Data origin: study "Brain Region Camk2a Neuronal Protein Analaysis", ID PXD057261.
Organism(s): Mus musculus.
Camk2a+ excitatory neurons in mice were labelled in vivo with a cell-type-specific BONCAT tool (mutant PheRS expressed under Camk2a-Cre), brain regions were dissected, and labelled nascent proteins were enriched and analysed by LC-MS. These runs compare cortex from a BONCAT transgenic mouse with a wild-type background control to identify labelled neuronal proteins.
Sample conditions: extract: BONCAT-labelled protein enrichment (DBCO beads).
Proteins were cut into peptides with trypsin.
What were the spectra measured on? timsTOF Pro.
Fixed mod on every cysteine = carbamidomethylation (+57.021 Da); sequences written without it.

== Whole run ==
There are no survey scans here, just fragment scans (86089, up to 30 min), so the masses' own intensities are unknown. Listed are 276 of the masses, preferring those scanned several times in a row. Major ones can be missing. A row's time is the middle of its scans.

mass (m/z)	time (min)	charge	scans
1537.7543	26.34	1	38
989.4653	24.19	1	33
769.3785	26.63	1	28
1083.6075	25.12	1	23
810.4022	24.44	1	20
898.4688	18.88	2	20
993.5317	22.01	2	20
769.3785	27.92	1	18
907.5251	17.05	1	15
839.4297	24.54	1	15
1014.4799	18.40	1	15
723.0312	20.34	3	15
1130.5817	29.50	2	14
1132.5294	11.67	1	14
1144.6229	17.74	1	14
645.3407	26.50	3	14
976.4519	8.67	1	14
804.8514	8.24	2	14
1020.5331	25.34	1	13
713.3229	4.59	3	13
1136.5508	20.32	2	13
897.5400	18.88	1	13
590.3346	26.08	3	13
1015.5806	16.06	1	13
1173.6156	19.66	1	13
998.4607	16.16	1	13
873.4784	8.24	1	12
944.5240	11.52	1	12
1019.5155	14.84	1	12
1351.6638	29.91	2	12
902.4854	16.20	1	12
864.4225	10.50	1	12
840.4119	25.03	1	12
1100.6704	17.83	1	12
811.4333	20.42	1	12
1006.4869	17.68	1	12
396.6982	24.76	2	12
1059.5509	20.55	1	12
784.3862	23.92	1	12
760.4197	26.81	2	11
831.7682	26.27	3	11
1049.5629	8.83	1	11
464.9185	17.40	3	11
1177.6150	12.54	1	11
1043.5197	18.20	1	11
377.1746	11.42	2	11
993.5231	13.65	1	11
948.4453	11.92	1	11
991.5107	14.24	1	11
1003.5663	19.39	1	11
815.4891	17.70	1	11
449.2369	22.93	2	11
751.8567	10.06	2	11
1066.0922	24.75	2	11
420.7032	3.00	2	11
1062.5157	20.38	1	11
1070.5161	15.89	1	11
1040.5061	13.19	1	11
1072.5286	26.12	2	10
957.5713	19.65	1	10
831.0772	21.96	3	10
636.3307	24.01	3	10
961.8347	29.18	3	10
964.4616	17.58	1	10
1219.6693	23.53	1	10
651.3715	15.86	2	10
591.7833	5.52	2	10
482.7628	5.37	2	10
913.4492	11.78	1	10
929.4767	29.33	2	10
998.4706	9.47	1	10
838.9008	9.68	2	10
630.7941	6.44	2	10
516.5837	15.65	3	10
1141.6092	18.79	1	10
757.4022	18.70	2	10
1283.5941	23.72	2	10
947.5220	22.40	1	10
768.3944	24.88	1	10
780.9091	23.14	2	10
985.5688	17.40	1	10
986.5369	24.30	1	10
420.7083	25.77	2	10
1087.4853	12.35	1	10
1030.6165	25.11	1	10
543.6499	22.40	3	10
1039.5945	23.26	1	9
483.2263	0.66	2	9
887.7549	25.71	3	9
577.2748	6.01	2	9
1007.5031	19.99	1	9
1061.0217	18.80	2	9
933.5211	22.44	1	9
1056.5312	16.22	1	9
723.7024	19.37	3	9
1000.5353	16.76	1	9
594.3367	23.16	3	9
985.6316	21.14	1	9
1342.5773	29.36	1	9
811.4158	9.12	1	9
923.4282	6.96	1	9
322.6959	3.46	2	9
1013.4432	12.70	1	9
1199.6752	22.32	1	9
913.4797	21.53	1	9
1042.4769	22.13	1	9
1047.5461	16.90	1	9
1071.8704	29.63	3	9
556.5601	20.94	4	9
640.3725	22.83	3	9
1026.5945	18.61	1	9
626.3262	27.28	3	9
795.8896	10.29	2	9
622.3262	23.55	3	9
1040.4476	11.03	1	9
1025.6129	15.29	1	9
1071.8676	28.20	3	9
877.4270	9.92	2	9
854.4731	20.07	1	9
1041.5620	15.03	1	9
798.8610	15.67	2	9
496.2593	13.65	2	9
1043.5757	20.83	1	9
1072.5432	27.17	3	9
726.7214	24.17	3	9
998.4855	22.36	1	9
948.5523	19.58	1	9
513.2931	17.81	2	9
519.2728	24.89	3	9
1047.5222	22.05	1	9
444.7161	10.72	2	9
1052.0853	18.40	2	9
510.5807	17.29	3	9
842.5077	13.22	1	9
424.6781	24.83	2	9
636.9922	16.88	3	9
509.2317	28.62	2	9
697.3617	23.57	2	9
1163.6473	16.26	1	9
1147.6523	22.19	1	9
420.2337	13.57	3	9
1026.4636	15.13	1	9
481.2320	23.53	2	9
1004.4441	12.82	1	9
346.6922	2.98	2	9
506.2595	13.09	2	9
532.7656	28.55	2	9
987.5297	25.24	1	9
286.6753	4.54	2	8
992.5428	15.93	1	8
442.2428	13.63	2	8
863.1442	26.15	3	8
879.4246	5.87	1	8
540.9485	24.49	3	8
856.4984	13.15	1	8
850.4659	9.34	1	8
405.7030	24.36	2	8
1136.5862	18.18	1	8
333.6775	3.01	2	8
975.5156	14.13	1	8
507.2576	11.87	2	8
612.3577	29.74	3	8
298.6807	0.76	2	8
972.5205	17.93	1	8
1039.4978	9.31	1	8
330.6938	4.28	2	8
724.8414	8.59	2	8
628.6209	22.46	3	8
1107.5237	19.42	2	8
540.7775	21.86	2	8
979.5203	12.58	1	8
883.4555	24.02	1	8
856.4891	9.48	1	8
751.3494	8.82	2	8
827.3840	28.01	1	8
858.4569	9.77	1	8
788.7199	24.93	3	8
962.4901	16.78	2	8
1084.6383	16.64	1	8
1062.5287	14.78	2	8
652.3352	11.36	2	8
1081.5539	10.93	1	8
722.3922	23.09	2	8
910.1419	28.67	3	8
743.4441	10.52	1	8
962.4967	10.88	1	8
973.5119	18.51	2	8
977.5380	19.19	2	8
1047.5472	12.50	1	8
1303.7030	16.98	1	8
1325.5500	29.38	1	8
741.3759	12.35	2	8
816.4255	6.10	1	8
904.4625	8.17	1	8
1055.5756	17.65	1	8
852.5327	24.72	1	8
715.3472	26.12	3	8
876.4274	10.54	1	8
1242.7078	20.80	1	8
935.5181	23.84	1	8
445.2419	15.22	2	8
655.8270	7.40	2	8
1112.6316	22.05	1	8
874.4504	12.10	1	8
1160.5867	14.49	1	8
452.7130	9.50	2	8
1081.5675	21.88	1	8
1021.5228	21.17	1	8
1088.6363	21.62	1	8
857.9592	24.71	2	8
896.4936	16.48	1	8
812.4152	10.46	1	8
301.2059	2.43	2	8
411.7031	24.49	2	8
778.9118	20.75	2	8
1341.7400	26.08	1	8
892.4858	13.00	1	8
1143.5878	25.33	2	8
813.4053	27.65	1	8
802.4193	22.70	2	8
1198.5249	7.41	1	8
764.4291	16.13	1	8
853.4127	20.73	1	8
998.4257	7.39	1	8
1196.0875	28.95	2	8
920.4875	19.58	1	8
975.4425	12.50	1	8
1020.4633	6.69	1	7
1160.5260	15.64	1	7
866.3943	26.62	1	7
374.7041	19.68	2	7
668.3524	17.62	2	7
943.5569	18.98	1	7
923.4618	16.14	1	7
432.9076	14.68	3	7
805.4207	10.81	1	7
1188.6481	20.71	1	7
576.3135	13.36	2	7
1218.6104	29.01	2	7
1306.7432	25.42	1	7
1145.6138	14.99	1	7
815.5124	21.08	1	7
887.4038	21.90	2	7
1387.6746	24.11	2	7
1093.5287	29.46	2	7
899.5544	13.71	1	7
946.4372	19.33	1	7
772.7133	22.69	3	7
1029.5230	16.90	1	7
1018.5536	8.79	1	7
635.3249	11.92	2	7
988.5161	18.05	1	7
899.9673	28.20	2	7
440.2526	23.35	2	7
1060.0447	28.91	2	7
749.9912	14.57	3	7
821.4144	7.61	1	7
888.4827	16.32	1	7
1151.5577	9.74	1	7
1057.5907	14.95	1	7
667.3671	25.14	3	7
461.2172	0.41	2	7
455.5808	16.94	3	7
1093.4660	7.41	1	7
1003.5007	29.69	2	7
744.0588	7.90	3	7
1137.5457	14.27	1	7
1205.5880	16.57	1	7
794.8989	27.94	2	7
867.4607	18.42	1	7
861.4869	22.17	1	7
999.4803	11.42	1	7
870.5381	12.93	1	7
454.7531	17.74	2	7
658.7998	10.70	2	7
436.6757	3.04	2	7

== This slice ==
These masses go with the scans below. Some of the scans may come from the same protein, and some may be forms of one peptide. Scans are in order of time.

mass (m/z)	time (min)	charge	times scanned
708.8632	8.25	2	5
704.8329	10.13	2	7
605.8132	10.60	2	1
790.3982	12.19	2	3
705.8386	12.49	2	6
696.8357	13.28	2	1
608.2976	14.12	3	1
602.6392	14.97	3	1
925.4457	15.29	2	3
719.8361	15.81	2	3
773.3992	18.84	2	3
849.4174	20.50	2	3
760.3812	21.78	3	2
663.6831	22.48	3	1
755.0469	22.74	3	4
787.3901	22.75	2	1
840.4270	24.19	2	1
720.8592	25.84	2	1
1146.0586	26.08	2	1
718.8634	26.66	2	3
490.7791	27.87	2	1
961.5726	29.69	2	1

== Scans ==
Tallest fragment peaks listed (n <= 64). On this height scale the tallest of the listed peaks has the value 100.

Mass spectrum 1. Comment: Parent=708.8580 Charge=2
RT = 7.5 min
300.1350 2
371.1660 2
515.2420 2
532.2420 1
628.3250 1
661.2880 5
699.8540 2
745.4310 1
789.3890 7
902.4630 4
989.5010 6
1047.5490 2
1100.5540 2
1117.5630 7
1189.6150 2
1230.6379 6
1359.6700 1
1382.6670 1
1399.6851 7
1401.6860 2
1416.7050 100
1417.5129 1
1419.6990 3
Ranking:
- GEIQSLKEENNR 0.99
Protein: Unconventional myosin-Va (Myo5a, Q99104)
Peak assignments: [(1416.7050, "precursor"), (789.3890, "y6"), (1117.5630, "y9"), (1230.6379, "y10"), (989.5010, "y8"), (661.2880, "y5"), (902.4630, "y7"), (699.8540, "precursor-H2O++"), (515.2420, "b5"), (1359.6700, "y11"), (532.2420, "y4"), (628.3250, "b6")]

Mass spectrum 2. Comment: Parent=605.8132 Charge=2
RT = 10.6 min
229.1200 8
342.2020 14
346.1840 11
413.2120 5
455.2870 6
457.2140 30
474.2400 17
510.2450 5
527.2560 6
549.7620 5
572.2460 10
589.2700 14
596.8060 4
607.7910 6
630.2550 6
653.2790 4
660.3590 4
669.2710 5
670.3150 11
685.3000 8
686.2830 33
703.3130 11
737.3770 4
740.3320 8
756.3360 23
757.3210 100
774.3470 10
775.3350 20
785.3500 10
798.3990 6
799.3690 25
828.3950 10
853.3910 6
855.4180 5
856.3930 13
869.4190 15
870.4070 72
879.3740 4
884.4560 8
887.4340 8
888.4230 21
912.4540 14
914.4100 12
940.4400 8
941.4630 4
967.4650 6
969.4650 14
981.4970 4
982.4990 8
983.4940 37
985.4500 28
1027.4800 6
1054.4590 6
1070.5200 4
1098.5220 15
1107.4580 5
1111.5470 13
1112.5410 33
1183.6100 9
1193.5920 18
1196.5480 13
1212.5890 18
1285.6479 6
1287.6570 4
Ranking: none found

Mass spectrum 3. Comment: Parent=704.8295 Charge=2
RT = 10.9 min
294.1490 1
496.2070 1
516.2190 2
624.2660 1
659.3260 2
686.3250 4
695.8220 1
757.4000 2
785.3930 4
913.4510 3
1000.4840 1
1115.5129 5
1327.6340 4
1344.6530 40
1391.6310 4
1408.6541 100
Ranking:
- RFD(-h2o)DAVVQSDM(ox)K 0.20
- RFDD(-h2o)AVVQSDM(ox)K 0.20
Protein: Heat shock cognate 71 kDa protein (Hspa8, P63017), if the peptide is right
Peak assignments, assuming the first: [(1408.6541, "precursor"), (1115.5129, "b10"), (785.3930, "b7"), (686.3250, "b6"), (913.4510, "b8"), (516.2190, "b4"), (757.4000, "a7"), (294.1490, "y2"), (1000.4840, "b9"), (496.2070, "y4"), (624.2660, "y5"), (695.8220, "precursor-H2O++")]

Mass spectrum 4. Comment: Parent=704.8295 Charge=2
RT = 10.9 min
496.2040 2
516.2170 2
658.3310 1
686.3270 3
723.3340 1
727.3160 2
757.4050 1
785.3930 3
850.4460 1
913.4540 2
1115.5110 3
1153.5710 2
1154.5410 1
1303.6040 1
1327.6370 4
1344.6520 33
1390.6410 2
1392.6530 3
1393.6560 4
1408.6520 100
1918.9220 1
Ranking:
- RFD(-h2o)DAVVQSDM(ox)K 0.20
- RFDD(-h2o)AVVQSDM(ox)K 0.20
Protein: Heat shock cognate 71 kDa protein (Hspa8, P63017), if the peptide is right
Peak assignments, assuming the first: [(1408.6520, "precursor"), (785.3930, "b7"), (1115.5110, "b10"), (686.3270, "b6"), (516.2170, "b4"), (913.4540, "b8"), (496.2040, "y4"), (658.3310, "a6"), (723.3340, "y6")]

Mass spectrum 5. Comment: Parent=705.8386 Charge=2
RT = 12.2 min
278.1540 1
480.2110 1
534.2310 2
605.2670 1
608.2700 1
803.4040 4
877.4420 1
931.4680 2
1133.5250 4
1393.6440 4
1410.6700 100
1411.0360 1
Ranking:
- RFDDAVVQSDMK 0.90
Protein: Heat shock cognate 71 kDa protein (Hspa8, P63017)
Peak assignments: [(1410.6700, "precursor"), (1133.5250, "b10"), (803.4040, "b7"), (534.2310, "b4"), (931.4680, "b8"), (877.4420, "y8"), (608.2700, "y5"), (480.2110, "y4"), (605.2670, "b5"), (278.1540, "y2")]

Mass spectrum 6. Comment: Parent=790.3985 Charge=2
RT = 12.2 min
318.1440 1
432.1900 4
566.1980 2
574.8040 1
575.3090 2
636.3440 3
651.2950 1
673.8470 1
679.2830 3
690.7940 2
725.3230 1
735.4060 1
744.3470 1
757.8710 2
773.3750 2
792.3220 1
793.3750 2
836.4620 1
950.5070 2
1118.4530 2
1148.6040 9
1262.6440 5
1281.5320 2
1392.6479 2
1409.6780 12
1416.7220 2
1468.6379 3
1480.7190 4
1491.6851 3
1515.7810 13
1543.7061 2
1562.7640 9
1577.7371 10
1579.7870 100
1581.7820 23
Ranking:
- VAM(ox)NPTNTVFDAKR 0.99
Protein: Heat shock cognate 71 kDa protein (Hspa8, P63017)
Peak assignments: [(1579.7870, "precursor"), (1409.6780, "y12"), (1148.6040, "y10"), (1262.6440, "y11"), (432.1900, "b4"), (1480.7190, "y13"), (636.3440, "y5"), (1392.6479, "y12-NH3"), (950.5070, "y8"), (1416.7220, "y13-CH4SO"), (735.4060, "y6"), (836.4620, "y7"), (318.1440, "b3"), (574.8040, "y10++")]

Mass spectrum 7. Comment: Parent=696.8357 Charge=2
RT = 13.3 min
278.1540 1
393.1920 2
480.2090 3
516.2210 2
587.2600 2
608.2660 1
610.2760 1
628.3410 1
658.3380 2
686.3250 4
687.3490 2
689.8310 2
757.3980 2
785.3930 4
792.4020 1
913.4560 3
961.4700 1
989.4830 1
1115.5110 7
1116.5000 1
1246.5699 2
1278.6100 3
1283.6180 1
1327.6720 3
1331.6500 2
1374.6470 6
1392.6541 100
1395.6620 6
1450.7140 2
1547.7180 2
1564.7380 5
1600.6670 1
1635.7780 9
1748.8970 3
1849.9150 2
Ranking:
- RFD(-h2o)DAVVQSDMK 0.45
- RFDD(-h2o)AVVQSDMK 0.45
Protein: Heat shock cognate 71 kDa protein (Hspa8, P63017)
Peak assignments, assuming the first: [(1392.6541, "precursor"), (1115.5110, "b10"), (785.3930, "b7"), (686.3250, "b6"), (913.4560, "b8"), (480.2090, "y4"), (516.2210, "b4"), (587.2600, "b5"), (757.3980, "a7"), (1246.5699, "b11"), (278.1540, "y2"), (608.2660, "y5"), (610.2760, "y11-NH3++")]

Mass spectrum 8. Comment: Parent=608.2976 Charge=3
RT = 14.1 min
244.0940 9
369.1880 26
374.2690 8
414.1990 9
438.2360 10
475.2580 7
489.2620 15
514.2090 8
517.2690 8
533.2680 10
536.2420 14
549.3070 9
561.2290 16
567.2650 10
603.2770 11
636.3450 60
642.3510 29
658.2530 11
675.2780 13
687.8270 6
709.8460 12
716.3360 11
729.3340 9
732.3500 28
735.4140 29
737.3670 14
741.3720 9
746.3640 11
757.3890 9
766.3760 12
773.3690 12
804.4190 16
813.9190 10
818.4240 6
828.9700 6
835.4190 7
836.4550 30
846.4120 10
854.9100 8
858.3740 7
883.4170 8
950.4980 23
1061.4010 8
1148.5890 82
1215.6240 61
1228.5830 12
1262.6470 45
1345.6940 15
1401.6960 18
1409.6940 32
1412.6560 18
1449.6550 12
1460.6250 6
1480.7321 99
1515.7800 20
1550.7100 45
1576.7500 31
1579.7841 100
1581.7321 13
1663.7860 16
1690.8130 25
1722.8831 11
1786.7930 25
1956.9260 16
Compared with scan 6, the neutral mass is about 243.09 Da heavier. Shared peaks include that scan's y5, y6, y7, y8, y10, y11, y12 and y13. Moved by the same mass: that scan's b3 to 561.2290 (b5 here), b4 to 675.2780 (b6 here).
Ranking:
- NQ(deam)VAM(ox)NPTNTVFDAKR 0.65
- N(deam)QVAM(ox)NPTNTVFDAKR 0.35
Protein: Heat shock cognate 71 kDa protein (Hspa8, P63017)
Peak assignments, assuming the first: [(1579.7841, "y14"), (1480.7321, "y13"), (1148.5890, "y10"), (636.3450, "y5"), (1262.6470, "y11"), (1409.6940, "y12"), (836.4550, "y7"), (735.4140, "y6"), (732.3500, "y13-NH3++"), (1690.8130, "y15-H2O"), (950.4980, "y8"), (1515.7800, "y14-CH4SO"), (561.2290, "b5"), (675.2780, "b6"), (1449.6550, "b13"), (658.2530, "b6-NH3"), (846.4120, "y15-NH3++"), (414.1990, "b4"), (244.0940, "b2"), (517.2690, "y9-H2O++"), (854.9100, "y15++")]

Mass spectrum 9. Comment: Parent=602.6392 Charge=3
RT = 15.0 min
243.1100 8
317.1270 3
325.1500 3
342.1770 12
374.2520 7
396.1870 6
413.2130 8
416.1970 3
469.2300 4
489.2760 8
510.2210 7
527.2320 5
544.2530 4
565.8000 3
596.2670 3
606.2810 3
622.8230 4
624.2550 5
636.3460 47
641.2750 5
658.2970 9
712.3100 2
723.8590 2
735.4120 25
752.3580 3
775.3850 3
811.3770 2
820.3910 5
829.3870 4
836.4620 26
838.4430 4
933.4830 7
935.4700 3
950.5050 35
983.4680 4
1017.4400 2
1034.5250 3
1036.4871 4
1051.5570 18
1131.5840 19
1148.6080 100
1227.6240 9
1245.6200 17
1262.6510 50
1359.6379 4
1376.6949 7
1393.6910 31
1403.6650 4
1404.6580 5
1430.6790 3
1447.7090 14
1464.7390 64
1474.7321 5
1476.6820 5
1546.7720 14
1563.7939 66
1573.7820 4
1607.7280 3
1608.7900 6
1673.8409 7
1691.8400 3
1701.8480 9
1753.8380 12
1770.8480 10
Compared with scan 6, the neutral mass is about 226.11 Da heavier. The peaks in common include scan 6's y5, y6, y7, y8, y10 and y11. Shifted by that mass: that scan's b3 to 544.2530 (b5 here), b4 to 658.2970 (b6 here).
Ranking:
- NQVAMNPTNTVFDAKR 0.99
Protein: Heat shock cognate 71 kDa protein (Hspa8, P63017)
Peak assignments: [(1148.6080, "y10"), (1563.7939, "y14"), (1464.7390, "y13"), (1262.6510, "y11"), (636.3460, "y5"), (950.5050, "y8"), (1393.6910, "y12"), (836.4620, "y7"), (735.4120, "y6"), (1131.5840, "y10-NH3"), (1051.5570, "y9"), (1245.6200, "y11-NH3"), (1546.7720, "y14-NH3"), (1447.7090, "y13-NH3"), (342.1770, "b3"), (658.2970, "b6"), (489.2760, "y4"), (243.1100, "b2"), (413.2130, "b4"), (1673.8409, "y15-H2O"), (374.2520, "y3"), (933.4830, "y8-NH3"), (396.1870, "b4-NH3"), (641.2750, "b6-NH3"), (527.2320, "b5-NH3"), (544.2530, "b5"), (622.8230, "y11-H2O++"), (416.1970, "internal-VAMN"), (317.1270, "internal-AMN"), (325.1500, "b3-NH3"), (565.8000, "y10-H2O++"), (1691.8400, "y15"), (1034.5250, "y9-NH3"), (723.8590, "y13-H2O++")]

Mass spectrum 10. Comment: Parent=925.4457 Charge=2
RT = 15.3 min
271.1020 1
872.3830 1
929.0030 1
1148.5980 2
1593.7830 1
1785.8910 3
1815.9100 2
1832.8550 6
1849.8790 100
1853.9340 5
Ranking:
- (fo)-NQVAM(ox)NPTNTVFDAKR 0.35
Protein: Heat shock cognate 71 kDa protein (Hspa8, P63017), if the peptide is right
Peak assignments: [(1849.8790, "precursor"), (1148.5980, "y10"), (271.1020, "b2")]

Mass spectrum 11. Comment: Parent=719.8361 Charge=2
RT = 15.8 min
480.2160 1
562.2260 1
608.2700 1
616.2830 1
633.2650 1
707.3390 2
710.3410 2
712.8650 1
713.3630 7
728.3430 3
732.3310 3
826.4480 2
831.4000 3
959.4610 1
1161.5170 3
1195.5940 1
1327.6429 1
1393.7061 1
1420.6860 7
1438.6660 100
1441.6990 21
Ranking:
- (fo)-RFDDAVVQSDMK 0.30
Protein: Heat shock cognate 71 kDa protein (Hspa8, P63017), if the peptide is right
Peak assignments: [(1438.6660, "precursor"), (1161.5170, "b10"), (831.4000, "b7"), (732.3310, "b6"), (707.3390, "y6"), (562.2260, "b4"), (959.4610, "b8"), (633.2650, "b5"), (480.2160, "y4"), (608.2700, "y5")]

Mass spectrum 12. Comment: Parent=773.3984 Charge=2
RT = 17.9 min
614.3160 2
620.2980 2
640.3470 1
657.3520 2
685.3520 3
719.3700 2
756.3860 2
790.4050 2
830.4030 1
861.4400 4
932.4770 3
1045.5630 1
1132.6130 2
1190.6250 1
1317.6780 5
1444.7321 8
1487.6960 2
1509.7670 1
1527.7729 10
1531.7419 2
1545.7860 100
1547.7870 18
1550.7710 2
Ranking:
- TPGTGSLAAAVETASGR 0.99
Protein: Chronophin (Pdxp, P60487)
Peak assignments: [(1545.7860, "precursor"), (1444.7321, "y16"), (861.4400, "y9"), (932.4770, "y10"), (685.3520, "b8"), (790.4050, "y8"), (614.3160, "b7"), (756.3860, "b9"), (719.3700, "y7"), (657.3520, "a8"), (620.2980, "y6"), (1045.5630, "y11")]

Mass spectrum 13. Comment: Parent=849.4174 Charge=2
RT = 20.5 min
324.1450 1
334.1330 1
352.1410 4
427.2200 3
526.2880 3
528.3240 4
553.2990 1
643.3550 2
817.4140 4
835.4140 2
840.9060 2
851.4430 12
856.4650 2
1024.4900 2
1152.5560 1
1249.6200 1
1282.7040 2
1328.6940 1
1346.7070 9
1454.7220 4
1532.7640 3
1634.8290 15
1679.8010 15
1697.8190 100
Ranking:
- (fo)-HWPFM(ox)VVNDAGRPK 0.40
Protein: Heat shock cognate 71 kDa protein (Hspa8, P63017), if the peptide is right
Peak assignments: [(1697.8190, "precursor"), (1346.7070, "y12"), (817.4140, "precursor-CH4SO++"), (528.3240, "y5"), (352.1410, "b2"), (1532.7640, "y13"), (856.4650, "y8"), (643.3550, "y6"), (840.9060, "precursor-NH3++"), (324.1450, "a2"), (1249.6200, "y11"), (1328.6940, "y12-H2O"), (334.1330, "b2-H2O")]

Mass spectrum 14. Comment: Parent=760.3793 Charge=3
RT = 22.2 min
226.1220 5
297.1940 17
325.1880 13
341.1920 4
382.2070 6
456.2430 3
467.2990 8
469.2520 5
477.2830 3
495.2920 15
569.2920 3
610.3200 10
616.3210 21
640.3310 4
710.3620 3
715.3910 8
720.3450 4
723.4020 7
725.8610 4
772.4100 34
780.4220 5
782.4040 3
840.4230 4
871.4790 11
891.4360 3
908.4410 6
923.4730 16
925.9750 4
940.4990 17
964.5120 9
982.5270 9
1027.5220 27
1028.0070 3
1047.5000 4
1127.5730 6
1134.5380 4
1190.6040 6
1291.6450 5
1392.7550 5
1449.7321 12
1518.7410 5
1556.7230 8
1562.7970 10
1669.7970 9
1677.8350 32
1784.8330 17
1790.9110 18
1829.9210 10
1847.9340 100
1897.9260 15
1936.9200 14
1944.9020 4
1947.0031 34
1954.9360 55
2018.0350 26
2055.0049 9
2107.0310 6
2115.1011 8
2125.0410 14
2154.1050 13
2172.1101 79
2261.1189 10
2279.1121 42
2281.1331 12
Ranking: not identified

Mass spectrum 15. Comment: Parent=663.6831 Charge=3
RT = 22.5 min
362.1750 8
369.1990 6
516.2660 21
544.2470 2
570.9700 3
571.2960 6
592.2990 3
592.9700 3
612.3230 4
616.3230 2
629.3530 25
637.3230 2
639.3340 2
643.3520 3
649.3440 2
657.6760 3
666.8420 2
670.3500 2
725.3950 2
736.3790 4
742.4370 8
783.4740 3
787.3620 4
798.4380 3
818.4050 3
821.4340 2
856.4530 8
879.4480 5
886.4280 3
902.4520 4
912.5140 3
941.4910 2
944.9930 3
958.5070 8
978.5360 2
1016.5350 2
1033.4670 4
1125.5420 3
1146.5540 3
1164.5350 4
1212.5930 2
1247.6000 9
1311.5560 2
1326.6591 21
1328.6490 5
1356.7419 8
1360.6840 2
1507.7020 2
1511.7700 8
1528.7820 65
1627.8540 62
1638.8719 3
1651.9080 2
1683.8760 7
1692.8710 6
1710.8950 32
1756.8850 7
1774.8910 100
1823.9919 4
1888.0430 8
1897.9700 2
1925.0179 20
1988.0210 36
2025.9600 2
Ranking:
- TLM(ox)VGDRLETDILFGHR 0.99
Protein: Chronophin (Pdxp, P60487)
Peak assignments: [(1774.8910, "y15"), (1528.7820, "y13"), (1627.8540, "y14"), (1710.8950, "y15-CH4SO"), (629.3530, "y5"), (516.2660, "y4"), (1247.6000, "b11"), (1356.7419, "y11"), (958.5070, "y8"), (1511.7700, "y13-NH3"), (362.1750, "b3"), (742.4370, "y6"), (1756.8850, "y15-H2O"), (369.1990, "y3"), (879.4480, "y15-NH3++"), (736.3790, "y12++"), (612.3230, "y5-NH3"), (657.6760, "precursor-H2O+++"), (592.2990, "y10-NH3++"), (670.3500, "y11-NH3++"), (1360.6840, "b12"), (725.3950, "b7-CH4SO"), (941.4910, "y8-NH3")]

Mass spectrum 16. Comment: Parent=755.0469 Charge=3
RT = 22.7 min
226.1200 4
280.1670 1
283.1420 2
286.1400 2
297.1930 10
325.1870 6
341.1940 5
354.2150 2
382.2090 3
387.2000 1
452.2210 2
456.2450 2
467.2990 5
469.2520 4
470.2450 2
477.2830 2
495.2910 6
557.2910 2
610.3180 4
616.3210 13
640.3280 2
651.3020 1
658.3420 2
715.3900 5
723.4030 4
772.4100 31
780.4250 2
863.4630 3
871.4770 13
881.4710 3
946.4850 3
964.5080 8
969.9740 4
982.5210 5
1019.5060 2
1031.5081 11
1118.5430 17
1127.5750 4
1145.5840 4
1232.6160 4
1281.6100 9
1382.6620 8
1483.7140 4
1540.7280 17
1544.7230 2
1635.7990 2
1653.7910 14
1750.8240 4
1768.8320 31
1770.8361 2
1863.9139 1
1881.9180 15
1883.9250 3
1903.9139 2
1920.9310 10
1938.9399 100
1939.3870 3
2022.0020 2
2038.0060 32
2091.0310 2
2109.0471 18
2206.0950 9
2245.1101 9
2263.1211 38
Ranking:
- GPAVGIDLGTTYSCVGVFQHGK 0.99
Protein: Heat shock cognate 71 kDa protein (Hspa8, P63017)
Peak assignments: [(1938.9399, "y18"), (2263.1211, "precursor"), (2038.0060, "y19"), (1768.8320, "y16"), (772.4100, "y7"), (2109.0471, "y20"), (1118.5430, "y10"), (1540.7280, "y14"), (1881.9180, "y17"), (616.3210, "y5"), (871.4770, "y8"), (1031.5081, "y9"), (1920.9310, "y18-H2O"), (297.1930, "a4"), (1281.6100, "y11"), (2206.0950, "y21"), (964.5080, "b11-H2O"), (1382.6620, "y12"), (325.1870, "b4"), (495.2910, "b6"), (341.1940, "y3"), (467.2990, "a6"), (715.3900, "y6"), (982.5210, "b11"), (226.1200, "b3"), (1750.8240, "y16-H2O"), (469.2520, "y4"), (723.4030, "b8"), (1127.5750, "b12-H2O"), (610.3180, "b7"), (1232.6160, "b13"), (969.9740, "y18++"), (1145.5840, "b12"), (382.2090, "b5"), (881.4710, "b10"), (863.4630, "b10-H2O"), (2091.0310, "y20-H2O"), (354.2150, "a5"), (286.1400, "internal-GID"), (452.2210, "y4-NH3"), (780.4250, "b9"), (477.2830, "b6-H2O"), (1635.7990, "y15-H2O"), (1019.5060, "y19++"), (1863.9139, "y17-H2O")]

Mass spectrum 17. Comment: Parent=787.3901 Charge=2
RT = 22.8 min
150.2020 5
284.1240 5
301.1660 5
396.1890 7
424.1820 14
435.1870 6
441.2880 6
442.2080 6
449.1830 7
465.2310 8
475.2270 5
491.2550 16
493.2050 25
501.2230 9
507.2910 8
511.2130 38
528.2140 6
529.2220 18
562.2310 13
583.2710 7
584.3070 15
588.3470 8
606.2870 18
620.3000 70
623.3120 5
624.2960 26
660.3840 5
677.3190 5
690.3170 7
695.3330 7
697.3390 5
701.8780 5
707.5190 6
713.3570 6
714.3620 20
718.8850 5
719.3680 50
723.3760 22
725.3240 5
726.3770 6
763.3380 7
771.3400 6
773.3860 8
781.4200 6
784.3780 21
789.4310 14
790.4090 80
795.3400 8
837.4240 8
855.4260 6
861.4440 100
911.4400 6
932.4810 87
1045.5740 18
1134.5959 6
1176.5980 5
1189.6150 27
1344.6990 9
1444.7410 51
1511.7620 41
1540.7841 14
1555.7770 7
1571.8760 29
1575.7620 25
Relative to scan 12, this peptide measures about 27.98 Da heavier. Shared peaks include that scan's y6, y7, y8, y9, y10, y11 and y16. Shifted by that mass: that scan's b9 to 784.3780.
Ranking:
- (fo)-TPGTGSLAAAVETASGR 0.90
Protein: Chronophin (Pdxp, P60487)
Peak assignments: [(861.4440, "y9"), (932.4810, "y10"), (790.4090, "y8"), (620.3000, "y6"), (1444.7410, "y16"), (719.3680, "y7"), (511.2130, "b6-H2O"), (1189.6150, "y13"), (624.2960, "b7-H2O"), (784.3780, "b9"), (714.3620, "y16-NH3++"), (1045.5740, "y11"), (529.2220, "b6"), (491.2550, "y5"), (424.1820, "b5-H2O"), (837.4240, "b10-H2O"), (773.3860, "y8-NH3"), (695.3330, "b8-H2O"), (713.3570, "b8"), (855.4260, "b10"), (284.1240, "b3"), (301.1660, "y3-H2O")]

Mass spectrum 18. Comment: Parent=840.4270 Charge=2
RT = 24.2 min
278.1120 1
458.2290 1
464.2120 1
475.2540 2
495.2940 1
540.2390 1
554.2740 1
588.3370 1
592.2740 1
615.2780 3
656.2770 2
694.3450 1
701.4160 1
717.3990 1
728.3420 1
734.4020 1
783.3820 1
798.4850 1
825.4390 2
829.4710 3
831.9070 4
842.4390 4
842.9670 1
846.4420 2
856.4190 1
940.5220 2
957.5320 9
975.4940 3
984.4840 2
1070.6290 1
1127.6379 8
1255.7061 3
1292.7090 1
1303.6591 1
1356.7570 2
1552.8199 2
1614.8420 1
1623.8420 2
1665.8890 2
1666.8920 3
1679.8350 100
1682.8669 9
Ranking:
- YNVSQLEEWLRDK 0.90
Protein: Unconventional myosin-Va (Myo5a, Q99104)
Peak assignments: [(1679.8350, "precursor"), (831.9070, "precursor-NH3++"), (975.4940, "y7"), (846.4420, "y6"), (278.1120, "b2"), (592.2740, "b5"), (464.2120, "b4"), (717.3990, "y5"), (1303.6591, "y10")]

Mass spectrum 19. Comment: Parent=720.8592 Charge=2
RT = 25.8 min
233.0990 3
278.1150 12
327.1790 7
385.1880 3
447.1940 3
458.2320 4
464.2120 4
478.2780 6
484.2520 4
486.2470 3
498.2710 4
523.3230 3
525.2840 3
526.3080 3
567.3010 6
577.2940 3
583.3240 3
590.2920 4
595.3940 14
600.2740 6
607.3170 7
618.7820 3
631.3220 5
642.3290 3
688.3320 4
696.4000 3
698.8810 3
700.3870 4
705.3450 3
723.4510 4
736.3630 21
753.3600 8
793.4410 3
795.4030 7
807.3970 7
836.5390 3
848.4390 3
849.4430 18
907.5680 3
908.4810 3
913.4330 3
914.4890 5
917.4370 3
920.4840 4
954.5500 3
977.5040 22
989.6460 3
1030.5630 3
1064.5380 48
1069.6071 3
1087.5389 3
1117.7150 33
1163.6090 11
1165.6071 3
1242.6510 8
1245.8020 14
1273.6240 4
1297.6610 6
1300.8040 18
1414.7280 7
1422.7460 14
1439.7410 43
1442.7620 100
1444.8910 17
Against scan 18, the neutral mass is about 239.14 Da lighter. The peaks in common include scan 18's b2 and b4. Moved by the same mass: scan 18's y6 to 607.3170 (y4 here), y7 to 736.3630 (y5 here), y10 to 1064.5380 (y8 here).
Ranking:
- YNVSQLEEW(kyn)LR 0.85
Protein: Unconventional myosin-Va (Myo5a, Q99104)
Peak assignments: [(1064.5380, "y8"), (977.5040, "y7"), (736.3630, "y5"), (849.4430, "y6"), (278.1150, "b2"), (1163.6090, "y9"), (607.3170, "y4"), (478.2780, "y3"), (590.2920, "y4-NH3"), (688.3320, "b6-NH3"), (464.2120, "b4"), (447.1940, "b4-NH3"), (705.3450, "b6")]

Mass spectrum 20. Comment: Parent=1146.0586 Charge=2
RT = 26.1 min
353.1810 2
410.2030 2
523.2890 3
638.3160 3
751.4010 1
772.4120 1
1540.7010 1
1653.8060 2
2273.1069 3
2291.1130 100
Ranking:
- (fo)-GPAVGIDLGTTYSCVGVFQHGK 0.35
Protein: Heat shock cognate 71 kDa protein (Hspa8, P63017), if the peptide is right
Peak assignments: [(2291.1130, "precursor"), (523.2890, "b6"), (638.3160, "b7"), (410.2030, "b5"), (1653.8060, "y15"), (353.1810, "b4"), (751.4010, "b8"), (772.4120, "y7")]

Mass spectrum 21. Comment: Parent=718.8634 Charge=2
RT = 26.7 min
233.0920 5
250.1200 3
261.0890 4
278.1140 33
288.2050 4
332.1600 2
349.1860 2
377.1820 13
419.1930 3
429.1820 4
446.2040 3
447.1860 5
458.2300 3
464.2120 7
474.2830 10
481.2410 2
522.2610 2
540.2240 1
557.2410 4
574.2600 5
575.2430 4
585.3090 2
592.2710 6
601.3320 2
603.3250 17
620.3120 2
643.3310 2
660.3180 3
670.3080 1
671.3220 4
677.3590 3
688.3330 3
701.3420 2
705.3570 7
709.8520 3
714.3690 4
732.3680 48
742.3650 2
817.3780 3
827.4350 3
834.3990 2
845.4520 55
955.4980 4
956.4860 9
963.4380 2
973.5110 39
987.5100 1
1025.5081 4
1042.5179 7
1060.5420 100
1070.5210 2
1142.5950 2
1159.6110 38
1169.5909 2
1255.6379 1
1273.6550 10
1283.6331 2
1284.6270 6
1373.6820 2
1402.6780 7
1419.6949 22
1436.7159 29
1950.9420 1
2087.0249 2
Compared with scan 19, this peptide measures about 3.99 Da lighter. Shared peaks include that scan's b2, b4 and b6. Moved by the same mass: scan 19's y3 to 474.2830, y4 to 603.3250, y5 to 732.3680, y6 to 845.4520, y7 to 973.5110.
Ranking:
- YNVSQLEEWLR 0.99
Protein: Unconventional myosin-Va (Myo5a, Q99104)
Peak assignments: [(1060.5420, "y8"), (845.4520, "y6"), (732.3680, "y5"), (973.5110, "y7"), (1159.6110, "y9"), (278.1140, "b2"), (1436.7159, "precursor"), (603.3250, "y4"), (377.1820, "b3"), (474.2830, "y3"), (1273.6550, "y10"), (956.4860, "y7-NH3"), (705.3570, "b6"), (464.2120, "b4"), (592.2710, "b5"), (574.2600, "b5-H2O"), (447.1860, "b4-NH3"), (955.4980, "y7-H2O"), (261.0890, "b2-NH3"), (575.2430, "b5-NH3"), (288.2050, "y2"), (446.2040, "b4-H2O"), (250.1200, "a2"), (688.3330, "b6-NH3"), (709.8520, "precursor-H2O++"), (817.3780, "b7-NH3"), (827.4350, "y6-H2O"), (677.3590, "a6"), (585.3090, "y4-H2O"), (963.4380, "b8"), (1142.5950, "y9-NH3"), (834.3990, "b7"), (349.1860, "a3"), (522.2610, "y8-NH3++"), (1255.6379, "y10-H2O")]

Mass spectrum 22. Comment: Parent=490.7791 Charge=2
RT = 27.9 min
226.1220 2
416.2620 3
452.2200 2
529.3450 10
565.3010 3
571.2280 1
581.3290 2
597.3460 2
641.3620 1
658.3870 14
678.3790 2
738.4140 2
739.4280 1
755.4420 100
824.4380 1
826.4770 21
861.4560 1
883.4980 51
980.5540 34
Ranking:
- PGAPELLQR 0.99
Protein: Chronophin (Pdxp, P60487)
Peak assignments: [(755.4420, "y6"), (883.4980, "y8"), (980.5540, "precursor"), (826.4770, "y7"), (658.3870, "y5"), (529.3450, "y4"), (565.3010, "b6"), (416.2620, "y3"), (738.4140, "y6-NH3"), (226.1220, "b3"), (581.3290, "internal-PELLQ"), (678.3790, "b7"), (641.3620, "y5-NH3")]

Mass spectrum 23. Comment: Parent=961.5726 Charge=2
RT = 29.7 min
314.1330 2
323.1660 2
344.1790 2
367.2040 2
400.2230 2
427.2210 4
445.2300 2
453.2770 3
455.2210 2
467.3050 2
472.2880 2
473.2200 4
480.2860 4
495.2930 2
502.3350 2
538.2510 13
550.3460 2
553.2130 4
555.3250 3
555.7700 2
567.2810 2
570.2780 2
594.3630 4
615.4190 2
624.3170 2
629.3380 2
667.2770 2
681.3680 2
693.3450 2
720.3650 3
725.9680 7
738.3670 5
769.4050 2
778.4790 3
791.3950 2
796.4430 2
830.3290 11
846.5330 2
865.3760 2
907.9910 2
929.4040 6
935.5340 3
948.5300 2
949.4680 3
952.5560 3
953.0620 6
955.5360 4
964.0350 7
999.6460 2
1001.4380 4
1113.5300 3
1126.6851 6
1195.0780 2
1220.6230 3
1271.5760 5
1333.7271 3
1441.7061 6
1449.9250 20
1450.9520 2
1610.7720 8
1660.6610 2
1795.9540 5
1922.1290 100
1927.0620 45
Ranking:
- ETLEPLIQAAQLLQVKK 0.90
Protein: Unconventional myosin-Va (Myo5a, Q99104)
Peak assignments: [(1922.1290, "precursor"), (1449.9250, "y13"), (1126.6851, "y10"), (953.0620, "precursor-NH3++"), (473.2200, "b4"), (952.5560, "precursor-H2O++"), (344.1790, "b3"), (570.2780, "b5"), (846.5330, "y15++"), (615.4190, "y5"), (502.3350, "y4"), (445.2300, "a4"), (796.4430, "b7"), (455.2210, "b4-H2O")]

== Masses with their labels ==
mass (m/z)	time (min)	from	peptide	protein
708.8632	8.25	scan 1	GEIQSLKEENNR	Myo5a
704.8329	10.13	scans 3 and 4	RFD(-h2o)DAVVQSDM(ox)K (only a guess)	Hspa8, if the peptide is right
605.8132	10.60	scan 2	unlabelled	-
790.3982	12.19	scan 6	VAM(ox)NPTNTVFDAKR	Hspa8
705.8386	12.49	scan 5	RFDDAVVQSDMK	Hspa8
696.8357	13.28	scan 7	RFD(-h2o)DAVVQSDMK (site uncertain)	Hspa8
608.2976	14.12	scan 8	NQ(deam)VAM(ox)NPTNTVFDAKR (site uncertain)	Hspa8
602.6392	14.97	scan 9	NQVAMNPTNTVFDAKR	Hspa8
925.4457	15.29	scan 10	(fo)-NQVAM(ox)NPTNTVFDAKR (only a guess)	Hspa8, if the peptide is right
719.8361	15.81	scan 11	(fo)-RFDDAVVQSDMK (only a guess)	Hspa8, if the peptide is right
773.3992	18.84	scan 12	TPGTGSLAAAVETASGR	Pdxp
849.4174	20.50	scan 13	(fo)-HWPFM(ox)VVNDAGRPK (only a guess)	Hspa8, if the peptide is right
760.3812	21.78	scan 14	unlabelled	-
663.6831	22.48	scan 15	TLM(ox)VGDRLETDILFGHR	Pdxp
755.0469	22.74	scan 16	GPAVGIDLGTTYSCVGVFQHGK	Hspa8
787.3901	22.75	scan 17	(fo)-TPGTGSLAAAVETASGR	Pdxp
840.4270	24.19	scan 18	YNVSQLEEWLRDK	Myo5a
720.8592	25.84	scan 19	YNVSQLEEW(kyn)LR	Myo5a
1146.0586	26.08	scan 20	(fo)-GPAVGIDLGTTYSCVGVFQHGK (only a guess)	Hspa8, if the peptide is right
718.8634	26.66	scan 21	YNVSQLEEWLR	Myo5a
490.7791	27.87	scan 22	PGAPELLQR	Pdxp
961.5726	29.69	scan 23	ETLEPLIQAAQLLQVKK	Myo5a

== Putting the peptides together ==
- Scans 1, 18, 19, 21 and 23: 4 peptides of Unconventional myosin-Va (Myo5a, Q99104). These scans cover residues 1342-1353, 1719-1731 and 1740-1756 of its 1853 residues.
- Scans 5, 6, 7, 8, 9 and 16: 4 peptides of Heat shock cognate 71 kDa protein (Hspa8, P63017). These scans cover residues 4-25, 57-72 and 77-88 of its 646 residues. Scans 3, 4, 10, 11, 13 and 20 may belong here too.
- Scans 12, 15, 17 and 22: 3 peptides of Chronophin (Pdxp, P60487). These scans cover residues 38-46, 186-202 and 229-245 of its 292 residues.